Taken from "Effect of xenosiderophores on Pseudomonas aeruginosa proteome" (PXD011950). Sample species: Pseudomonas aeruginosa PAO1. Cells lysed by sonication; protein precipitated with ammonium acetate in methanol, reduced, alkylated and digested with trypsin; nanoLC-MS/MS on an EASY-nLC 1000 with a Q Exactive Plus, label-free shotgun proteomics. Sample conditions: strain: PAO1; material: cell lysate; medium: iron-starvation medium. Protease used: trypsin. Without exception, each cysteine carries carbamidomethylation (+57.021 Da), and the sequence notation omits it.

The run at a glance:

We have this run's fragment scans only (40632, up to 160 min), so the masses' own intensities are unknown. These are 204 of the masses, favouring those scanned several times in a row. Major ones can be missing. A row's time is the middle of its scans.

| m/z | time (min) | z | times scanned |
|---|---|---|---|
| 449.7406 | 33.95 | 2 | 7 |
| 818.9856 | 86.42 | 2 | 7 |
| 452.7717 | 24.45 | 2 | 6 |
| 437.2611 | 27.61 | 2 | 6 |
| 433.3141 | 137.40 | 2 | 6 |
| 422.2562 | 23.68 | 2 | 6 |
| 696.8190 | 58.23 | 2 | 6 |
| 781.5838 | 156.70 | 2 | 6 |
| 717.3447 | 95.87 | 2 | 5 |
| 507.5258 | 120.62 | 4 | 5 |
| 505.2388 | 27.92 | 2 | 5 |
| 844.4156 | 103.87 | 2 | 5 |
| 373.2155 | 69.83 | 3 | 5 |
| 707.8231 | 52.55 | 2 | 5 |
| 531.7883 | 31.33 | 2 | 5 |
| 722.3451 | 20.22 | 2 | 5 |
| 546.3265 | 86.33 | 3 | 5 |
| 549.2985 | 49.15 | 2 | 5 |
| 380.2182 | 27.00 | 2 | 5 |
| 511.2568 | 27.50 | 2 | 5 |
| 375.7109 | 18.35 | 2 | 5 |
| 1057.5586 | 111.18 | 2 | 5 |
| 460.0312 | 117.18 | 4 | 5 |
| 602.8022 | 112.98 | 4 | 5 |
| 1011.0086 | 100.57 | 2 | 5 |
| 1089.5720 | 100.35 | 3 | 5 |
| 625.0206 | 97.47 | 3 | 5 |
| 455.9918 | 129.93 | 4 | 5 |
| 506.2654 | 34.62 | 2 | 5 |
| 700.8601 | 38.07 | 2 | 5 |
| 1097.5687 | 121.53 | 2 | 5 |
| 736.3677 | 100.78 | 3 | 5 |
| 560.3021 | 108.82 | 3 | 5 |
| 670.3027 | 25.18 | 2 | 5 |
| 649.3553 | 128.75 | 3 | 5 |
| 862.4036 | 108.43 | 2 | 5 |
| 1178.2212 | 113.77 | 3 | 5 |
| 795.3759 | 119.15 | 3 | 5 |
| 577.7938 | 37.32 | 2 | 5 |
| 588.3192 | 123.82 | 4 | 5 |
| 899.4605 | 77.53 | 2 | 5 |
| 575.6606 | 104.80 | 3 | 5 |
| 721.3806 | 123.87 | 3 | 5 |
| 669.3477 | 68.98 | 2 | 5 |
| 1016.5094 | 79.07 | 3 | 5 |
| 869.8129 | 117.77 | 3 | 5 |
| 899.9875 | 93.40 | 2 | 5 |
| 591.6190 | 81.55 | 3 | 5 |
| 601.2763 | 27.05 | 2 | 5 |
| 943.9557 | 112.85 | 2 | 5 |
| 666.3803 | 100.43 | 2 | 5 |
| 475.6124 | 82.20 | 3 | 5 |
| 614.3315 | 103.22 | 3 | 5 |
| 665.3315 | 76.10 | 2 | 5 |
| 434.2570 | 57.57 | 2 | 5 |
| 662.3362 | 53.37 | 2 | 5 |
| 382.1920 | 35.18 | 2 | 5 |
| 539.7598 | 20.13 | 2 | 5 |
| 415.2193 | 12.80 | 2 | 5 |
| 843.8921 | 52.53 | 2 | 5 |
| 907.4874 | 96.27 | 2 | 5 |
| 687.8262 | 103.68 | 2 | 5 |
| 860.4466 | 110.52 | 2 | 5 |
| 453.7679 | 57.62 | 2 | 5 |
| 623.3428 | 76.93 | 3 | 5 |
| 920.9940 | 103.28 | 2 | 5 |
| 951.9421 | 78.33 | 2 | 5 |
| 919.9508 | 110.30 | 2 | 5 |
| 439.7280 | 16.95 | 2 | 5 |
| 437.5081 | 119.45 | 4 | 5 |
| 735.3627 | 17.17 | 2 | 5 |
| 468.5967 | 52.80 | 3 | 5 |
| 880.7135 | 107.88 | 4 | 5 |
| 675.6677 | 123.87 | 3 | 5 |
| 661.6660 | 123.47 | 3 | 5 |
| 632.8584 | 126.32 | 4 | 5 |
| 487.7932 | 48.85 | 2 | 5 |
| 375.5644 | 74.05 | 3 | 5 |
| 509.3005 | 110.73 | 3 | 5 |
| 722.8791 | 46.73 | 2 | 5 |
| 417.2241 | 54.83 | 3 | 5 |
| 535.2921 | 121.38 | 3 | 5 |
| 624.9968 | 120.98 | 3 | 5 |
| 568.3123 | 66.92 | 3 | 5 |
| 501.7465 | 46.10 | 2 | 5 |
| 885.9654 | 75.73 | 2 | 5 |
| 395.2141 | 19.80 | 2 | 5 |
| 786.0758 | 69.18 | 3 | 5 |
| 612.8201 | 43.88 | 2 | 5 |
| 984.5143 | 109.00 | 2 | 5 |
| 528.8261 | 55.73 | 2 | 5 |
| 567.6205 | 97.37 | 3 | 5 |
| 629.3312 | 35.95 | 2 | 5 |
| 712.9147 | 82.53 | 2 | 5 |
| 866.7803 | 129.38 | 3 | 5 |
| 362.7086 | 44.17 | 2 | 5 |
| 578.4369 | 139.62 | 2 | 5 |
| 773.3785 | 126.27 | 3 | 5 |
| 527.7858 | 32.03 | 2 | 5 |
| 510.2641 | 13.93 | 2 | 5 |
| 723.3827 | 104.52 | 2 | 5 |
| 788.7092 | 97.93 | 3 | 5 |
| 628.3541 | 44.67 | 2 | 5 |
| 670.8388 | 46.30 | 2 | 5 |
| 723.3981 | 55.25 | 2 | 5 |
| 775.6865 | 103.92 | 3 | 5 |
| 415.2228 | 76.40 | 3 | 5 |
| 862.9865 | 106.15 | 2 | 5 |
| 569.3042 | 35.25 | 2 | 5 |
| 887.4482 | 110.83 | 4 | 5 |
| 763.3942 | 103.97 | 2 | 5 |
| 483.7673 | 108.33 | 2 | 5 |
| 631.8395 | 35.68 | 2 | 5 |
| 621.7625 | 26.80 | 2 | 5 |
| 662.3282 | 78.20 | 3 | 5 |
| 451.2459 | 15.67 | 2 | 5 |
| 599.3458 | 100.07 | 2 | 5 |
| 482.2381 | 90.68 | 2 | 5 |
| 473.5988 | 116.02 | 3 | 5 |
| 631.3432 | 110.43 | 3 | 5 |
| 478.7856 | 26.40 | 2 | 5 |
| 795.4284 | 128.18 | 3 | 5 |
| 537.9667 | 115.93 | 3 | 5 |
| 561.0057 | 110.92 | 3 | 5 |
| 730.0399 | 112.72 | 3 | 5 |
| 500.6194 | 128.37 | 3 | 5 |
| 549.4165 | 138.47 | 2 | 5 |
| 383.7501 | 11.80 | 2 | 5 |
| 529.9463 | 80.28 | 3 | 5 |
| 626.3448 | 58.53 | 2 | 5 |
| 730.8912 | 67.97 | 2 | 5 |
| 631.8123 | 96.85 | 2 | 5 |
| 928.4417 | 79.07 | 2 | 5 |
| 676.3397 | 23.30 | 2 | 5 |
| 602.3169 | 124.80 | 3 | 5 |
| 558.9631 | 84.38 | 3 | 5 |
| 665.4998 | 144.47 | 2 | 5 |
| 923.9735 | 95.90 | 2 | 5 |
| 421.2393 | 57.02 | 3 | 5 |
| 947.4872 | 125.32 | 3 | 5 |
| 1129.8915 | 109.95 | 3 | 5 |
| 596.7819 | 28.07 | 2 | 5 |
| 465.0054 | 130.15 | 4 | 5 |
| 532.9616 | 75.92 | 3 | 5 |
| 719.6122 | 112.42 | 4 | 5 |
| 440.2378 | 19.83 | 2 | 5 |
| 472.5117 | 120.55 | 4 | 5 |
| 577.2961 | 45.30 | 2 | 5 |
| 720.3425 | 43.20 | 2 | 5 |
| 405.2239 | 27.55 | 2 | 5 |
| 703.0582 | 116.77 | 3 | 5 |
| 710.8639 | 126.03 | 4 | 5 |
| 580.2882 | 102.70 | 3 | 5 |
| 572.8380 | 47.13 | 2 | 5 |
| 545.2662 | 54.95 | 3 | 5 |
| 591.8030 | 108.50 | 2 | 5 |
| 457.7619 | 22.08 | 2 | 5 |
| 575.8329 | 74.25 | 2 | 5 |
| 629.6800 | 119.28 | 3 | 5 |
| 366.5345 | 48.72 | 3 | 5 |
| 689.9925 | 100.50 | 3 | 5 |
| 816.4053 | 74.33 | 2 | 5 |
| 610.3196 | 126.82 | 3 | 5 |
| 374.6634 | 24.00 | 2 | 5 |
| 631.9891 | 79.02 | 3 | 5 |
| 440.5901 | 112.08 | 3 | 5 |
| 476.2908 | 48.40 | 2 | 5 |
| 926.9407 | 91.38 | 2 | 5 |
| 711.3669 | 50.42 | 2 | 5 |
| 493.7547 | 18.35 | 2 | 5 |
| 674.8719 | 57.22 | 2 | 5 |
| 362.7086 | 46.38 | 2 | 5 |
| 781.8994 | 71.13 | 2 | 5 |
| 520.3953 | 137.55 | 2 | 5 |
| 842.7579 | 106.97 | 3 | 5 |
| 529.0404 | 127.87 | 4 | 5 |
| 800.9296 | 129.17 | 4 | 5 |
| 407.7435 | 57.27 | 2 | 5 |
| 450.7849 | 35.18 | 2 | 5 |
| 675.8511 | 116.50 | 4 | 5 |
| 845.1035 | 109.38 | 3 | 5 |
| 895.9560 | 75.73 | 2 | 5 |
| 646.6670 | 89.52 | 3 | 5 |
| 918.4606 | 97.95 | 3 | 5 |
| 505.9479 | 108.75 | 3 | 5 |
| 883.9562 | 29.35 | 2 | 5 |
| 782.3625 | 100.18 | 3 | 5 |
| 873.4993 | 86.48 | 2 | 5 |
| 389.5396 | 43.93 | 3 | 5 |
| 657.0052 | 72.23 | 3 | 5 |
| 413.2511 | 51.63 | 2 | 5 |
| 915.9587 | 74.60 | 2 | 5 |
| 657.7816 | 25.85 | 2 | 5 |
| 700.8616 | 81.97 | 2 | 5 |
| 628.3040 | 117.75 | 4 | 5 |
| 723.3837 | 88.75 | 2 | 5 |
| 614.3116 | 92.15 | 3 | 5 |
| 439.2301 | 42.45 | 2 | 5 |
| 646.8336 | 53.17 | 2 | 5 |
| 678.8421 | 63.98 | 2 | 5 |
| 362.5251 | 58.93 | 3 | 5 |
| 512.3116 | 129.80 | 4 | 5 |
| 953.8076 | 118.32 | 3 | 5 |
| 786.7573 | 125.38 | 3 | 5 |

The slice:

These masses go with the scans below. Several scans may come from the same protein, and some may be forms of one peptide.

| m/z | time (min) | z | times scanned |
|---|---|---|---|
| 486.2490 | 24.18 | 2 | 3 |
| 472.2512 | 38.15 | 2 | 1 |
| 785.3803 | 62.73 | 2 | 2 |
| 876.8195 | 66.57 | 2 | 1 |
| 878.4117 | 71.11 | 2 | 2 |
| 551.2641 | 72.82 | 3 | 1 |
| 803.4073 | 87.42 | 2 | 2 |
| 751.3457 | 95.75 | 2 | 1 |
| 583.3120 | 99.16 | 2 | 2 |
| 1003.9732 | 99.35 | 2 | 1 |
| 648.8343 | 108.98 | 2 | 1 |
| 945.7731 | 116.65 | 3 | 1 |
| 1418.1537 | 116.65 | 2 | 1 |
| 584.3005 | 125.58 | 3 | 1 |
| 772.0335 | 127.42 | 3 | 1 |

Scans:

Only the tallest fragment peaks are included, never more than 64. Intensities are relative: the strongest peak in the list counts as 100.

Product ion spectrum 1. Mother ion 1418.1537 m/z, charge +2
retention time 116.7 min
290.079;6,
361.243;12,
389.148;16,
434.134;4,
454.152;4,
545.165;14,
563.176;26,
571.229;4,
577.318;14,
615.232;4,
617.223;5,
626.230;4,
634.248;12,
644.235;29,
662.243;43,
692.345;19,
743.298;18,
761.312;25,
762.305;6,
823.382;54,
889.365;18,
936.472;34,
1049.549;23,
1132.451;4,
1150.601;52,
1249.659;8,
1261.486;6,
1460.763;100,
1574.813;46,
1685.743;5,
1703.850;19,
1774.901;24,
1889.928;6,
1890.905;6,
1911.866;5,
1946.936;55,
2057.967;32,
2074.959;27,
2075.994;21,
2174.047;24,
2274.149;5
Interpreted peaks:
361.243 y3
577.318 y5
692.345 y6
823.382 y7
936.472 y8
1049.549 y9
1150.601 y10
1249.659 y11
1460.763 y13
1574.813 y14
1703.850 y15
1774.901 y16
1889.928 y17
1946.936 y18
2074.959 y19
2174.047 y20
434.134 b4
563.176 b5
662.243 b6
761.312 b7
889.365 b8
1132.451 b11
1261.486 b12
2057.967 y19-NH3
545.165 b5-H2O
644.235 b6-H2O
743.298 b7-H2O
634.248 a6
290.079 internal CE
389.148 internal CEV
Proposed peptides: {"DGTCEVVQGDAENPNVTLIMDSETLK": "confident"}

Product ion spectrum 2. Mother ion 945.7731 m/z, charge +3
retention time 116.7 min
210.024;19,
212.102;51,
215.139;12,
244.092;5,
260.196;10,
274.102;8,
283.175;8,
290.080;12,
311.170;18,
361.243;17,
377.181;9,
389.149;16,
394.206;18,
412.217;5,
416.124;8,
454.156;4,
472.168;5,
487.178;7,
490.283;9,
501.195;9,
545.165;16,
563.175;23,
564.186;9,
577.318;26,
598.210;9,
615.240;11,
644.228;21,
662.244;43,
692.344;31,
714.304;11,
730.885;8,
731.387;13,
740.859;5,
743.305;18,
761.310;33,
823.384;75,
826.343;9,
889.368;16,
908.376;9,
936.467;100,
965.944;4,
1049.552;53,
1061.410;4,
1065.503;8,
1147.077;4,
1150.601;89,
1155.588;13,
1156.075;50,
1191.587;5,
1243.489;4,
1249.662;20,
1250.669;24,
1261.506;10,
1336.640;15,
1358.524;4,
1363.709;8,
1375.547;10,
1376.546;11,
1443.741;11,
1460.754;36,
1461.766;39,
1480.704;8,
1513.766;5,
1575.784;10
The same neutral mass as scan 1, in a different charge state and at about the same time. The peaks in common include scan 1's y5, y6, y7, y8, y9, y10, y11 and y13.
Interpreted peaks:
260.196 y2
361.243 y3
490.283 y4
577.318 y5
692.344 y6
823.384 y7
936.467 y8
1049.552 y9
1150.601 y10
1249.662 y11
1363.709 y12
1460.754 y13
730.885 y13(2+)
274.102 b3
563.175 b5
662.244 b6
761.310 b7
889.368 b8
1061.410 b10
1261.506 b12
1375.547 b13
1443.741 y13-NH3
416.124 b4-H2O
545.165 b5-H2O
644.228 b6-H2O
743.305 b7-H2O
1243.489 b12-H2O
212.102 internal NP
215.139 internal TL
244.092 internal EN
290.080 internal CE
311.170 internal PNV
389.149 internal CEV
412.217 internal PNVT
731.387 y13(2+) M+1
1250.669 y11 M+1
1376.546 b13 M+1
1461.766 y13 M+1
Proposed peptides: {"DGTCEVVQGDAENPNVTLIMDSETLK": "confident"}

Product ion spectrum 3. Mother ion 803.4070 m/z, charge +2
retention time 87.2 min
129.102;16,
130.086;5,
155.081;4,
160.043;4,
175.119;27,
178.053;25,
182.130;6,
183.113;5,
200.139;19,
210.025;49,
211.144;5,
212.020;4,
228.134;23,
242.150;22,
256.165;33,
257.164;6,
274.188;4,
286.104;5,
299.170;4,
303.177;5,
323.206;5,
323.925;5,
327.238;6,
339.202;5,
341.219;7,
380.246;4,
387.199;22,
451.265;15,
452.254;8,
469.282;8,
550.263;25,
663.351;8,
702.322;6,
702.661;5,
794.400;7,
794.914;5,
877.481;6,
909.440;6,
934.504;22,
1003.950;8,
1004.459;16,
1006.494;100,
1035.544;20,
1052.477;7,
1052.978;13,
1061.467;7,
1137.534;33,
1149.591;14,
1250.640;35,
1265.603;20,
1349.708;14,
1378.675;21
Interpreted peaks:
175.119 y1
303.177 y2
909.440 y7
1006.494 y8
1137.534 y9
1265.603 y10
1378.675 y11
228.134 b2
341.219 b3
469.282 b4
323.206 b3-H2O
451.265 b4-H2O
452.254 b4-NH3
200.139 a2
794.400 precursor-H2O(2+)
242.150 internal LQ
Proposed peptides: {"QVLQMPYQSVEQR": "confident"}
Further peaks fit a co-eluting peptide: VGVVTNTGTIIYPDR, 2+, precursor 802.94. Ions: b3 256.165, y3 387.199, y4 550.263, y7 877.481, y8 934.504, y9 1035.544, y10 1149.591, y11 1250.640, y12 1349.708

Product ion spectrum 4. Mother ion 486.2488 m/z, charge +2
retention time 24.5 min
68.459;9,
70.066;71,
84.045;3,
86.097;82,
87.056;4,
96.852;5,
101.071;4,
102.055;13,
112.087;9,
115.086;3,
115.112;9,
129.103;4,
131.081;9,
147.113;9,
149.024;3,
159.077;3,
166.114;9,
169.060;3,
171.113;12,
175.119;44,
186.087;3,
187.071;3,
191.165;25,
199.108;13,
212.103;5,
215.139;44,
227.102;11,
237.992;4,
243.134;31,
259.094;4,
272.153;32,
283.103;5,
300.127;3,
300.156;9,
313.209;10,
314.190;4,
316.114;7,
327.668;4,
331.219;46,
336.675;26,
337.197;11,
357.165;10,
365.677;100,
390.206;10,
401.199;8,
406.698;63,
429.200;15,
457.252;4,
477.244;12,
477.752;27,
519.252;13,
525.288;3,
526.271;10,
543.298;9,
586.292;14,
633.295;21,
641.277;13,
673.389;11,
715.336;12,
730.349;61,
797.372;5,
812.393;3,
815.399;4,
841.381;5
Interpreted peaks:
175.119 y1
331.219 y2
543.298 y4
272.153 y4(2+)
336.675 y5(2+)
401.199 y6(2+)
171.113 b2
300.156 b3
429.200 b4
641.277 b6
797.372 b7
313.209 y2-H2O
314.190 y2-NH3
525.288 y4-H2O
526.271 y4-NH3
327.668 y5-H2O(2+)
841.381 y7-NH3
477.244 precursor-H2O(2+)
316.114 internal GEE
70.066 imm(P)
84.045 imm(E-H2O)
86.097 imm(L/I)
102.055 imm(E)
112.087 imm(R-NH3)
Proposed peptides: {"LGEEPDRR": "confident"}
Further peaks fit a co-eluting peptide: IEPNESQR, 2+, precursor 486.74. Ions: b2 243.134, y3 390.206, y4 519.252, y5 633.295, y6 730.349

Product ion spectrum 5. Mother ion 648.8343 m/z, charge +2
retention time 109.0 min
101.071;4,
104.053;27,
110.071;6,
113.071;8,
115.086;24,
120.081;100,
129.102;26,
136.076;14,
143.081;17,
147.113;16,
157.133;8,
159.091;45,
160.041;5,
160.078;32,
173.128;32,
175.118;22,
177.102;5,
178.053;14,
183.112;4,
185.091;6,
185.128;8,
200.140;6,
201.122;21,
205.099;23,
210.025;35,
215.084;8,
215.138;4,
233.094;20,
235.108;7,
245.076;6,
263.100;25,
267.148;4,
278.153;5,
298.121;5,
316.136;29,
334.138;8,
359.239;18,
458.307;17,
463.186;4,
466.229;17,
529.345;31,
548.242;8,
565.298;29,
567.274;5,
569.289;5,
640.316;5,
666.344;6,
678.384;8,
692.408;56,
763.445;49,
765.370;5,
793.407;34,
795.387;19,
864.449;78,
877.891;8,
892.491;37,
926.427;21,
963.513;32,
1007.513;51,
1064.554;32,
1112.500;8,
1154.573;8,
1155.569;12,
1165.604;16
Interpreted peaks:
147.113 y1
278.153 y2
466.229 y4
565.298 y5
678.384 y6
793.407 y7
864.449 y8
963.513 y9
1064.554 y10
1165.604 y11
233.094 b2
334.138 b3
129.102 y1-H2O
215.084 b2-H2O
316.136 b3-H2O
205.099 a2
640.316 precursor-NH3(2+)
104.053 imm(M)
Proposed peptides: {"MTTVADIVSTMK": "probable"}

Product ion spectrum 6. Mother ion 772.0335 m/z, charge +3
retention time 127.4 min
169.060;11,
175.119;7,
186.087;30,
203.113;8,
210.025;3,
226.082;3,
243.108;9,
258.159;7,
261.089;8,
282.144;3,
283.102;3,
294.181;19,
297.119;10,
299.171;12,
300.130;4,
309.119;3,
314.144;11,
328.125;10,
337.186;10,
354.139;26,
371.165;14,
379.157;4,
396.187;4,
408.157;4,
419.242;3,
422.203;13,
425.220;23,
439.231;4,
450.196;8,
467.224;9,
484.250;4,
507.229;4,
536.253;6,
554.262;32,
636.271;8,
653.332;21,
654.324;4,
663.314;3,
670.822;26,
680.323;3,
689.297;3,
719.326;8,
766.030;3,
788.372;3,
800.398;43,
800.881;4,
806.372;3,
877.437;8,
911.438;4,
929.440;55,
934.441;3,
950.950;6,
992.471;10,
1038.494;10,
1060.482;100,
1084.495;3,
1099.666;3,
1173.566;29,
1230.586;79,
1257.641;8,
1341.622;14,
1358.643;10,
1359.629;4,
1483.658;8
Interpreted peaks:
175.119 y1
419.242 y3
663.314 y5
877.437 y7
439.231 y7(2+)
992.471 y8
1230.586 y10
1359.629 y11
680.323 y11(2+)
800.881 y14(2+)
950.950 y16(2+)
1084.495 b11
719.326 b14(2+)
1341.622 y11-H2O
169.060 b2-H2O
226.082 b3-H2O
283.102 b4-H2O
396.187 b5-H2O
766.030 precursor-H2O(3+)
354.139 internal THD
467.224 internal HDTI
Proposed peptides: {"ADGGIYHAGIETHDTIEDMLR": "probable"}
Further peaks fit a co-eluting peptide: ANQGLMEFVEMFK, 2+, precursor 772.37. Ions: b2 186.087, y2 294.181, b3 314.144, b4 371.165, y3 425.220, b5 484.250, y4 554.262, y5 653.332, y6 800.398, y7 929.440, y8 1060.482, y9 1173.566, y11 1358.643

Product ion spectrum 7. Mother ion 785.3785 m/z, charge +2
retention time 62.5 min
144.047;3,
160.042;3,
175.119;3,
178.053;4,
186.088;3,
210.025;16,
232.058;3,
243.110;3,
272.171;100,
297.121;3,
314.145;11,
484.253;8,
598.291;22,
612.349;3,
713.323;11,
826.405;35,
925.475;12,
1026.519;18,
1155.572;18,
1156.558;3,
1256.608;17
Interpreted peaks:
175.119 y1
272.171 y2
484.253 y4
598.291 y5
713.323 y6
826.405 y7
925.475 y8
1026.519 y9
1155.572 y10
1256.608 y11
186.088 b2
314.145 b3
297.121 b3-NH3
243.110 internal NQ
Proposed peptides: {"ANQTETVLDNPDPR": "confident"}

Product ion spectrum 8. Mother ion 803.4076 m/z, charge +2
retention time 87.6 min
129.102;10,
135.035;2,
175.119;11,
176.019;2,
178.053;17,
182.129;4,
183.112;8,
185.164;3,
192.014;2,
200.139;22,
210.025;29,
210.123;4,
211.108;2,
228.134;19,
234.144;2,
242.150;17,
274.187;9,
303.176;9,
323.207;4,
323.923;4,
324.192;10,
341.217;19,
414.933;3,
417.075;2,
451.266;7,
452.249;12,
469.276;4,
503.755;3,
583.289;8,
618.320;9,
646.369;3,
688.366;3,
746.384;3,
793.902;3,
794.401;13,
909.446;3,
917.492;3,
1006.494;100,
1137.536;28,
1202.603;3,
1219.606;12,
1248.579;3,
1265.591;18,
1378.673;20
Same precursor as scan 3 and at about the same time. Recurring here: scan 3's b4, y1, y2, y7, y8, y9, y10 and y11.
Interpreted peaks:
175.119 y1
303.176 y2
618.320 y5
746.384 y6
909.446 y7
1006.494 y8
503.755 y8(2+)
1137.536 y9
1265.591 y10
1378.673 y11
228.134 b2
341.217 b3
469.276 b4
1248.579 y10-NH3
210.123 b2-H2O
211.108 b2-NH3
323.207 b3-H2O
324.192 b3-NH3
451.266 b4-H2O
452.249 b4-NH3
583.289 b5-NH3
200.139 a2
794.401 precursor-H2O(2+)
242.150 internal LQ
Proposed peptides: {"QVLQMPYQSVEQR": "confident"}

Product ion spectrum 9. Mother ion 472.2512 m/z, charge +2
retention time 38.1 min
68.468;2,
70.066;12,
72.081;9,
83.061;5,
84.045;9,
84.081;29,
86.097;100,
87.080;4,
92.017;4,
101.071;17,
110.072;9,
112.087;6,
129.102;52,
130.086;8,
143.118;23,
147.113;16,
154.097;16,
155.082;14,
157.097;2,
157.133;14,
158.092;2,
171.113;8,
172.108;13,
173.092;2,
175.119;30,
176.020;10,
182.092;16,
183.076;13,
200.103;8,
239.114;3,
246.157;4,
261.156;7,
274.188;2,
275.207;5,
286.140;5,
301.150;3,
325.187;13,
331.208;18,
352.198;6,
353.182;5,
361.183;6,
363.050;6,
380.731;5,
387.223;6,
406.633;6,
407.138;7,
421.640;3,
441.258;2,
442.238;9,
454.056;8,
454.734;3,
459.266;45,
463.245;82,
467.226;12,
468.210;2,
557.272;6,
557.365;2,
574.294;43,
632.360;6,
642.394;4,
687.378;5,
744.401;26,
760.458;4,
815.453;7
Interpreted peaks:
175.119 y1
274.188 y2
331.208 y3
459.266 y4
574.294 y5
687.378 y6
744.401 y7
200.103 b2
158.092 y1-NH3
441.258 y4-H2O
442.238 y4-NH3
557.272 y5-NH3
182.092 b2-H2O
183.076 b2-NH3
239.114 b3-H2O
352.198 b4-H2O
353.182 b4-NH3
467.226 b5-H2O
468.210 b5-NH3
101.071 a1
172.108 a2
463.245 precursor-H2O(2+)
129.102 internal GV-CO
143.118 internal GL-CO
157.097 internal GV
171.113 internal GL
286.140 internal GLD
72.081 imm(V)
84.045 imm(Q-NH3)
86.097 imm(L/I)
112.087 imm(R-NH3)
Proposed peptides: {"QAGLDQGVR": "confident"}

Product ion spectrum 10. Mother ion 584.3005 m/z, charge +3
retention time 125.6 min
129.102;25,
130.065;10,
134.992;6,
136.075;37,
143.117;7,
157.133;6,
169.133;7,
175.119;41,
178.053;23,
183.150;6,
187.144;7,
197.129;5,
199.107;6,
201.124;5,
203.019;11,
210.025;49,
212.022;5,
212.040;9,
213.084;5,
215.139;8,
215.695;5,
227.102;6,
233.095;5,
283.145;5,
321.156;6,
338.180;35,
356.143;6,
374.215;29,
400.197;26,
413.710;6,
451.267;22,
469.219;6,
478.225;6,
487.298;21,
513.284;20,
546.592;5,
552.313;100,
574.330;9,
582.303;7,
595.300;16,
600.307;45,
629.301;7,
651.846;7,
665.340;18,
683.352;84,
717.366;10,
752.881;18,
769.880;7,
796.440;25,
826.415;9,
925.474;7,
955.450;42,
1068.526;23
Interpreted peaks:
175.119 y1
338.180 y2
451.267 y3
552.313 y4
683.352 y5
796.440 y6
925.474 y7
400.197 b3
513.284 b4
600.307 b5
826.415 b7
413.710 b7(2+)
955.450 b8
478.225 b8(2+)
1068.526 b9
321.156 y2-NH3
665.340 y5-H2O
582.303 b5-H2O
469.219 b8-H2O(2+)
187.144 internal TL-CO
197.129 internal TL-H2O
199.107 internal PE-CO
201.124 internal LS
215.139 internal TL
227.102 internal PE
233.095 internal MT
356.143 internal PEE
136.075 imm(Y)
Proposed peptides: {"YVHLSPEELMTLYR": "confident"}

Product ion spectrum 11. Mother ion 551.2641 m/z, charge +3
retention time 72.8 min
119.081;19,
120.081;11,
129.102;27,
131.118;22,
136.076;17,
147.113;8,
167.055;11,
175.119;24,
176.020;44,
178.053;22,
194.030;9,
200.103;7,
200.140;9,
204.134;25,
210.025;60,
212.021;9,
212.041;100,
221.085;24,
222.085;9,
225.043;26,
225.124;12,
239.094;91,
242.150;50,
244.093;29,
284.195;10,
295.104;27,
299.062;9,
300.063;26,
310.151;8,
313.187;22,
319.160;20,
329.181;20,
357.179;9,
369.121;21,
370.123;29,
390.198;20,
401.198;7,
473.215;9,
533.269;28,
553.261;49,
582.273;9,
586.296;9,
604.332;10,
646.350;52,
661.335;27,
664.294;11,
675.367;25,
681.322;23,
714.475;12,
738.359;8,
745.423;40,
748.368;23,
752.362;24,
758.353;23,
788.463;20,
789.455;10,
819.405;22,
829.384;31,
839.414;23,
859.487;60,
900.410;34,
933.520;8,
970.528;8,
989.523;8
Interpreted peaks:
147.113 y1
204.134 y2
319.160 y3
390.198 y4
553.261 y5
681.322 y6
752.362 y7
310.151 b3
473.215 b4
586.296 b5
758.353 b7
829.384 b8
900.410 b9
129.102 y1-H2O
664.294 y6-NH3
244.093 internal GDA
357.179 internal IGDA
136.076 imm(Y)
Proposed peptides: {"ATHYIGDAAAQYADGK": "confident"}
Further peaks fit a co-eluting peptide: LQALAGELSAK, 2+, precursor 550.82. Ions: b2 242.150, b3 313.187, y6 604.332, y7 675.367, y9 859.487

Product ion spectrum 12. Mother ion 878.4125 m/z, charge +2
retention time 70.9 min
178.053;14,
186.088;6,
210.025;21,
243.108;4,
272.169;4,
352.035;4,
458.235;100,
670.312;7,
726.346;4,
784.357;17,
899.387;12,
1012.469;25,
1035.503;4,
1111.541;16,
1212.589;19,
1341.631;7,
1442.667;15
Compared with scan 7, this peptide measures about 186.07 Da heavier. Shared peaks include scan 7's b2. Moved by the same mass: that scan's y2 to 458.235 (y4 here), y4 to 670.312 (y6 here), y5 to 784.357 (y7 here), y6 to 899.387 (y8 here), y7 to 1012.469 (y9 here).
Interpreted peaks:
458.235 y4
670.312 y6
784.357 y7
899.387 y8
1012.469 y9
1111.541 y10
1212.589 y11
1341.631 y12
1442.667 y13
186.088 b2
726.346 b7-H2O
243.108 internal NQ
Proposed peptides: {"ANQTETVLDNPDPRDA": "confident"}

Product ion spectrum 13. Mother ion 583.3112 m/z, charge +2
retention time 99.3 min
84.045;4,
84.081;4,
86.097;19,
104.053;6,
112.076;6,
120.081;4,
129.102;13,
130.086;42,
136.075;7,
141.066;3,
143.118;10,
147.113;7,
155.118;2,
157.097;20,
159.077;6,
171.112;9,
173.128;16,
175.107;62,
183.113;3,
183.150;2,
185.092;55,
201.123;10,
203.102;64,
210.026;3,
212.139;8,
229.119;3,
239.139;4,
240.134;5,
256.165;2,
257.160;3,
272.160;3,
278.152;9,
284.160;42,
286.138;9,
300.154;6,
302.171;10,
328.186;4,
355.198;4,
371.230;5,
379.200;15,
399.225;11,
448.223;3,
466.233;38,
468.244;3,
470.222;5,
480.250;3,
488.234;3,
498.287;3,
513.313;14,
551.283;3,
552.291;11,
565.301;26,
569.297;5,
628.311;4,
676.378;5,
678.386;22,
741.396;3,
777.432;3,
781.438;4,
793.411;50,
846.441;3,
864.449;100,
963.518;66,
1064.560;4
Relative to scan 5, the neutral mass is about 131.05 Da lighter. Shared peaks include scan 5's y2, y4, y5, y6, y7, y8, y9 and y10.
Interpreted peaks:
147.113 y1
278.152 y2
379.200 y3
466.233 y4
565.301 y5
678.386 y6
793.411 y7
864.449 y8
963.518 y9
1064.560 y10
203.102 b2
302.171 b3
488.234 b5
129.102 y1-H2O
130.086 y1-NH3
448.223 y4-H2O
846.441 y8-H2O
185.092 b2-H2O
284.160 b3-H2O
355.198 b4-H2O
470.222 b5-H2O
175.107 a2
143.118 internal VA-CO
171.112 internal VA
173.128 internal TV-CO
183.113 internal TV-H2O
201.123 internal TV
229.119 internal DI
272.160 internal TVA
286.138 internal VAD
300.154 internal ADI
328.186 internal DIV
399.225 internal VADI
84.081 imm(K-NH3)
86.097 imm(L/I)
104.053 imm(M)
Proposed peptides: {"TTVADIVSTMK": "confident"}

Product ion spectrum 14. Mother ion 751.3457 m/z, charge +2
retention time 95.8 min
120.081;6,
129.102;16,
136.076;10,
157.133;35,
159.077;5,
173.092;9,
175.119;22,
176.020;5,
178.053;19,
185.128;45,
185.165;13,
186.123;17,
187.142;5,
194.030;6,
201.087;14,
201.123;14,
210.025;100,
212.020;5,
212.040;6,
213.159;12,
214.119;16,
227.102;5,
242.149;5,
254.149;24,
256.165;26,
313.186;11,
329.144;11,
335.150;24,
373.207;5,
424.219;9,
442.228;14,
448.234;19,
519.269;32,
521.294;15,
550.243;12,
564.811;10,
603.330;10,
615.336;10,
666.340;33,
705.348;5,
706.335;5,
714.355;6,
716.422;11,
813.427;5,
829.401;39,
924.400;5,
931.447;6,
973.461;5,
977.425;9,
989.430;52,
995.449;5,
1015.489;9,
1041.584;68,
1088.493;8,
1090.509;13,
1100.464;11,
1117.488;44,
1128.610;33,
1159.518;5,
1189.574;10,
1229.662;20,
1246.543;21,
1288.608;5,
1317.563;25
Interpreted peaks:
175.119 y1
335.150 y2
448.234 y3
519.269 y4
666.340 y5
829.401 y6
989.430 y7
1117.488 y8
1246.543 y9
1317.563 y10
185.128 b2
256.165 b3
1100.464 y8-NH3
157.133 a2
173.092 internal AE-CO
201.087 internal AE
329.144 internal AEQ
442.228 internal LAEQ
120.081 imm(F)
136.076 imm(Y)
Proposed peptides: {"ALAEQCYFAICR": "probable"}
Further peaks fit a co-eluting peptide: VLEADCVFYATGR, 2+, precursor 750.86. Ions: b2 213.159, y6 714.355, y7 813.427, y8 973.461, y10 1159.518

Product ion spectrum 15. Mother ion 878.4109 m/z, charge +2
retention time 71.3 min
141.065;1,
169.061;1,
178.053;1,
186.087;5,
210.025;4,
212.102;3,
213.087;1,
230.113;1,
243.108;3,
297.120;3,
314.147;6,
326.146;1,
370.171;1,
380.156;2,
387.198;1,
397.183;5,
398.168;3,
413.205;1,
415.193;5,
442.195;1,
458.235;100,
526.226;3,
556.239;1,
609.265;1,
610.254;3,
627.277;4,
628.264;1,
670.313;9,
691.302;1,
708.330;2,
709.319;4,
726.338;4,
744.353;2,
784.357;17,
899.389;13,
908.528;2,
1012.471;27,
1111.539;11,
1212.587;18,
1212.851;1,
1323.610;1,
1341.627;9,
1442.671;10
The same precursor as scan 12 and at about the same time. Shared peaks include scan 12's y6, y7, y8, y9, y10, y11, y12 and y13.
Interpreted peaks:
458.235 y4
670.313 y6
784.357 y7
899.389 y8
1012.471 y9
1111.539 y10
1212.587 y11
1341.627 y12
1442.671 y13
186.087 b2
314.147 b3
415.193 b4
744.353 b7
556.239 y5-NH3
1323.610 y12-H2O
169.061 b2-NH3
297.120 b3-NH3
397.183 b4-H2O
398.168 b4-NH3
526.226 b5-H2O
627.277 b6-H2O
628.264 b6-NH3
726.338 b7-H2O
387.198 a4
212.102 internal NP
213.087 internal PD
230.113 internal QT
243.108 internal NQ
Proposed peptides: {"ANQTETVLDNPDPRDA": "confident"}

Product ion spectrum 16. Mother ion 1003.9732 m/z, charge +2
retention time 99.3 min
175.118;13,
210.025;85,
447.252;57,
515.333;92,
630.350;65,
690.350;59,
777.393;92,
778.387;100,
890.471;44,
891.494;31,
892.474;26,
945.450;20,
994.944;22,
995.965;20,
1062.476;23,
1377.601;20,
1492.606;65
Interpreted peaks:
175.118 y1
515.333 y4
630.350 y5
945.450 y8
1062.476 b9
1377.601 b12
1492.606 b13
994.944 precursor-H2O(2+)
Proposed peptides: {"AANELERYDEADDLLNR": "probable"}

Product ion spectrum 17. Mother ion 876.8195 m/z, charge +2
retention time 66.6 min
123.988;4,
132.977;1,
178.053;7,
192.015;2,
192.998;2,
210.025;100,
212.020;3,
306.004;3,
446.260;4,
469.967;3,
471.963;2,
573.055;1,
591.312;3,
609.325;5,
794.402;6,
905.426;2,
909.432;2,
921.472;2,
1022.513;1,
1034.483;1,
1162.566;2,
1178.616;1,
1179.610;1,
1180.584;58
Interpreted peaks: none
Proposed peptides: unknown

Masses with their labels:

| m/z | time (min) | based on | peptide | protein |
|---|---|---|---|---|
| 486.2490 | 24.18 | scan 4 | LGEEPDRR | speA |
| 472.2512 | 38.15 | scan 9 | QAGLDQGVR | speA |
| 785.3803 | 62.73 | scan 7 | ANQTETVLDNPDPR | purE |
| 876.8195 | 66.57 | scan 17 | not assigned | - |
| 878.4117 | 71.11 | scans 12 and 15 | ANQTETVLDNPDPRDA | purE |
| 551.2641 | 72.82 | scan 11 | ATHYIGDAAAQYADGK | speA |
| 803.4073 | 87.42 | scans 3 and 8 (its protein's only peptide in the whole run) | QVLQMPYQSVEQR | N-acetyltransferase domain-containing protein (Q9I3W7) (rests on one peptide) |
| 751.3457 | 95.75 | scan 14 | ALAEQCYFAICR | speA |
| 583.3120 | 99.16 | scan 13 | TTVADIVSTMK | SCP2 domain-containing protein (Q9I2R5) |
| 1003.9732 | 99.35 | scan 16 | AANELERYDEADDLLNR | HemY N-terminal domain-containing protein (Q9HTT8) |
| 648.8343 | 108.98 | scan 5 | MTTVADIVSTMK | SCP2 domain-containing protein (Q9I2R5) |
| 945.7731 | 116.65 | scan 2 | DGTCEVVQGDAENPNVTLIMDSETLK | SCP2 domain-containing protein (Q9I2R5) |
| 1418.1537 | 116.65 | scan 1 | DGTCEVVQGDAENPNVTLIMDSETLK | SCP2 domain-containing protein (Q9I2R5) |
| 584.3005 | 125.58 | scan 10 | YVHLSPEELMTLYR | speA |
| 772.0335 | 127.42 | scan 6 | ADGGIYHAGIETHDTIEDMLR | speA |

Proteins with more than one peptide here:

- Scans 1, 2, 5 and 13: 3 peptides of SCP2 domain-containing protein (PA1830, Q9I2R5). These scans cover residues 1-12 and 43-68 of its 104 residues.
- Scans 4, 6, 9, 10, 11 and 14: 6 peptides of Biosynthetic arginine decarboxylase (speA, Q9HUX1). These scans cover residues 242-250, 404-419, 426-437, 493-500 and 571-605 of its 636 residues.
- Scans 7, 12 and 15: 2 peptides of N5-carboxyaminoimidazole ribonucleotide mutase (purE, P72157). These scans cover residues 148-163 of its 163 residues.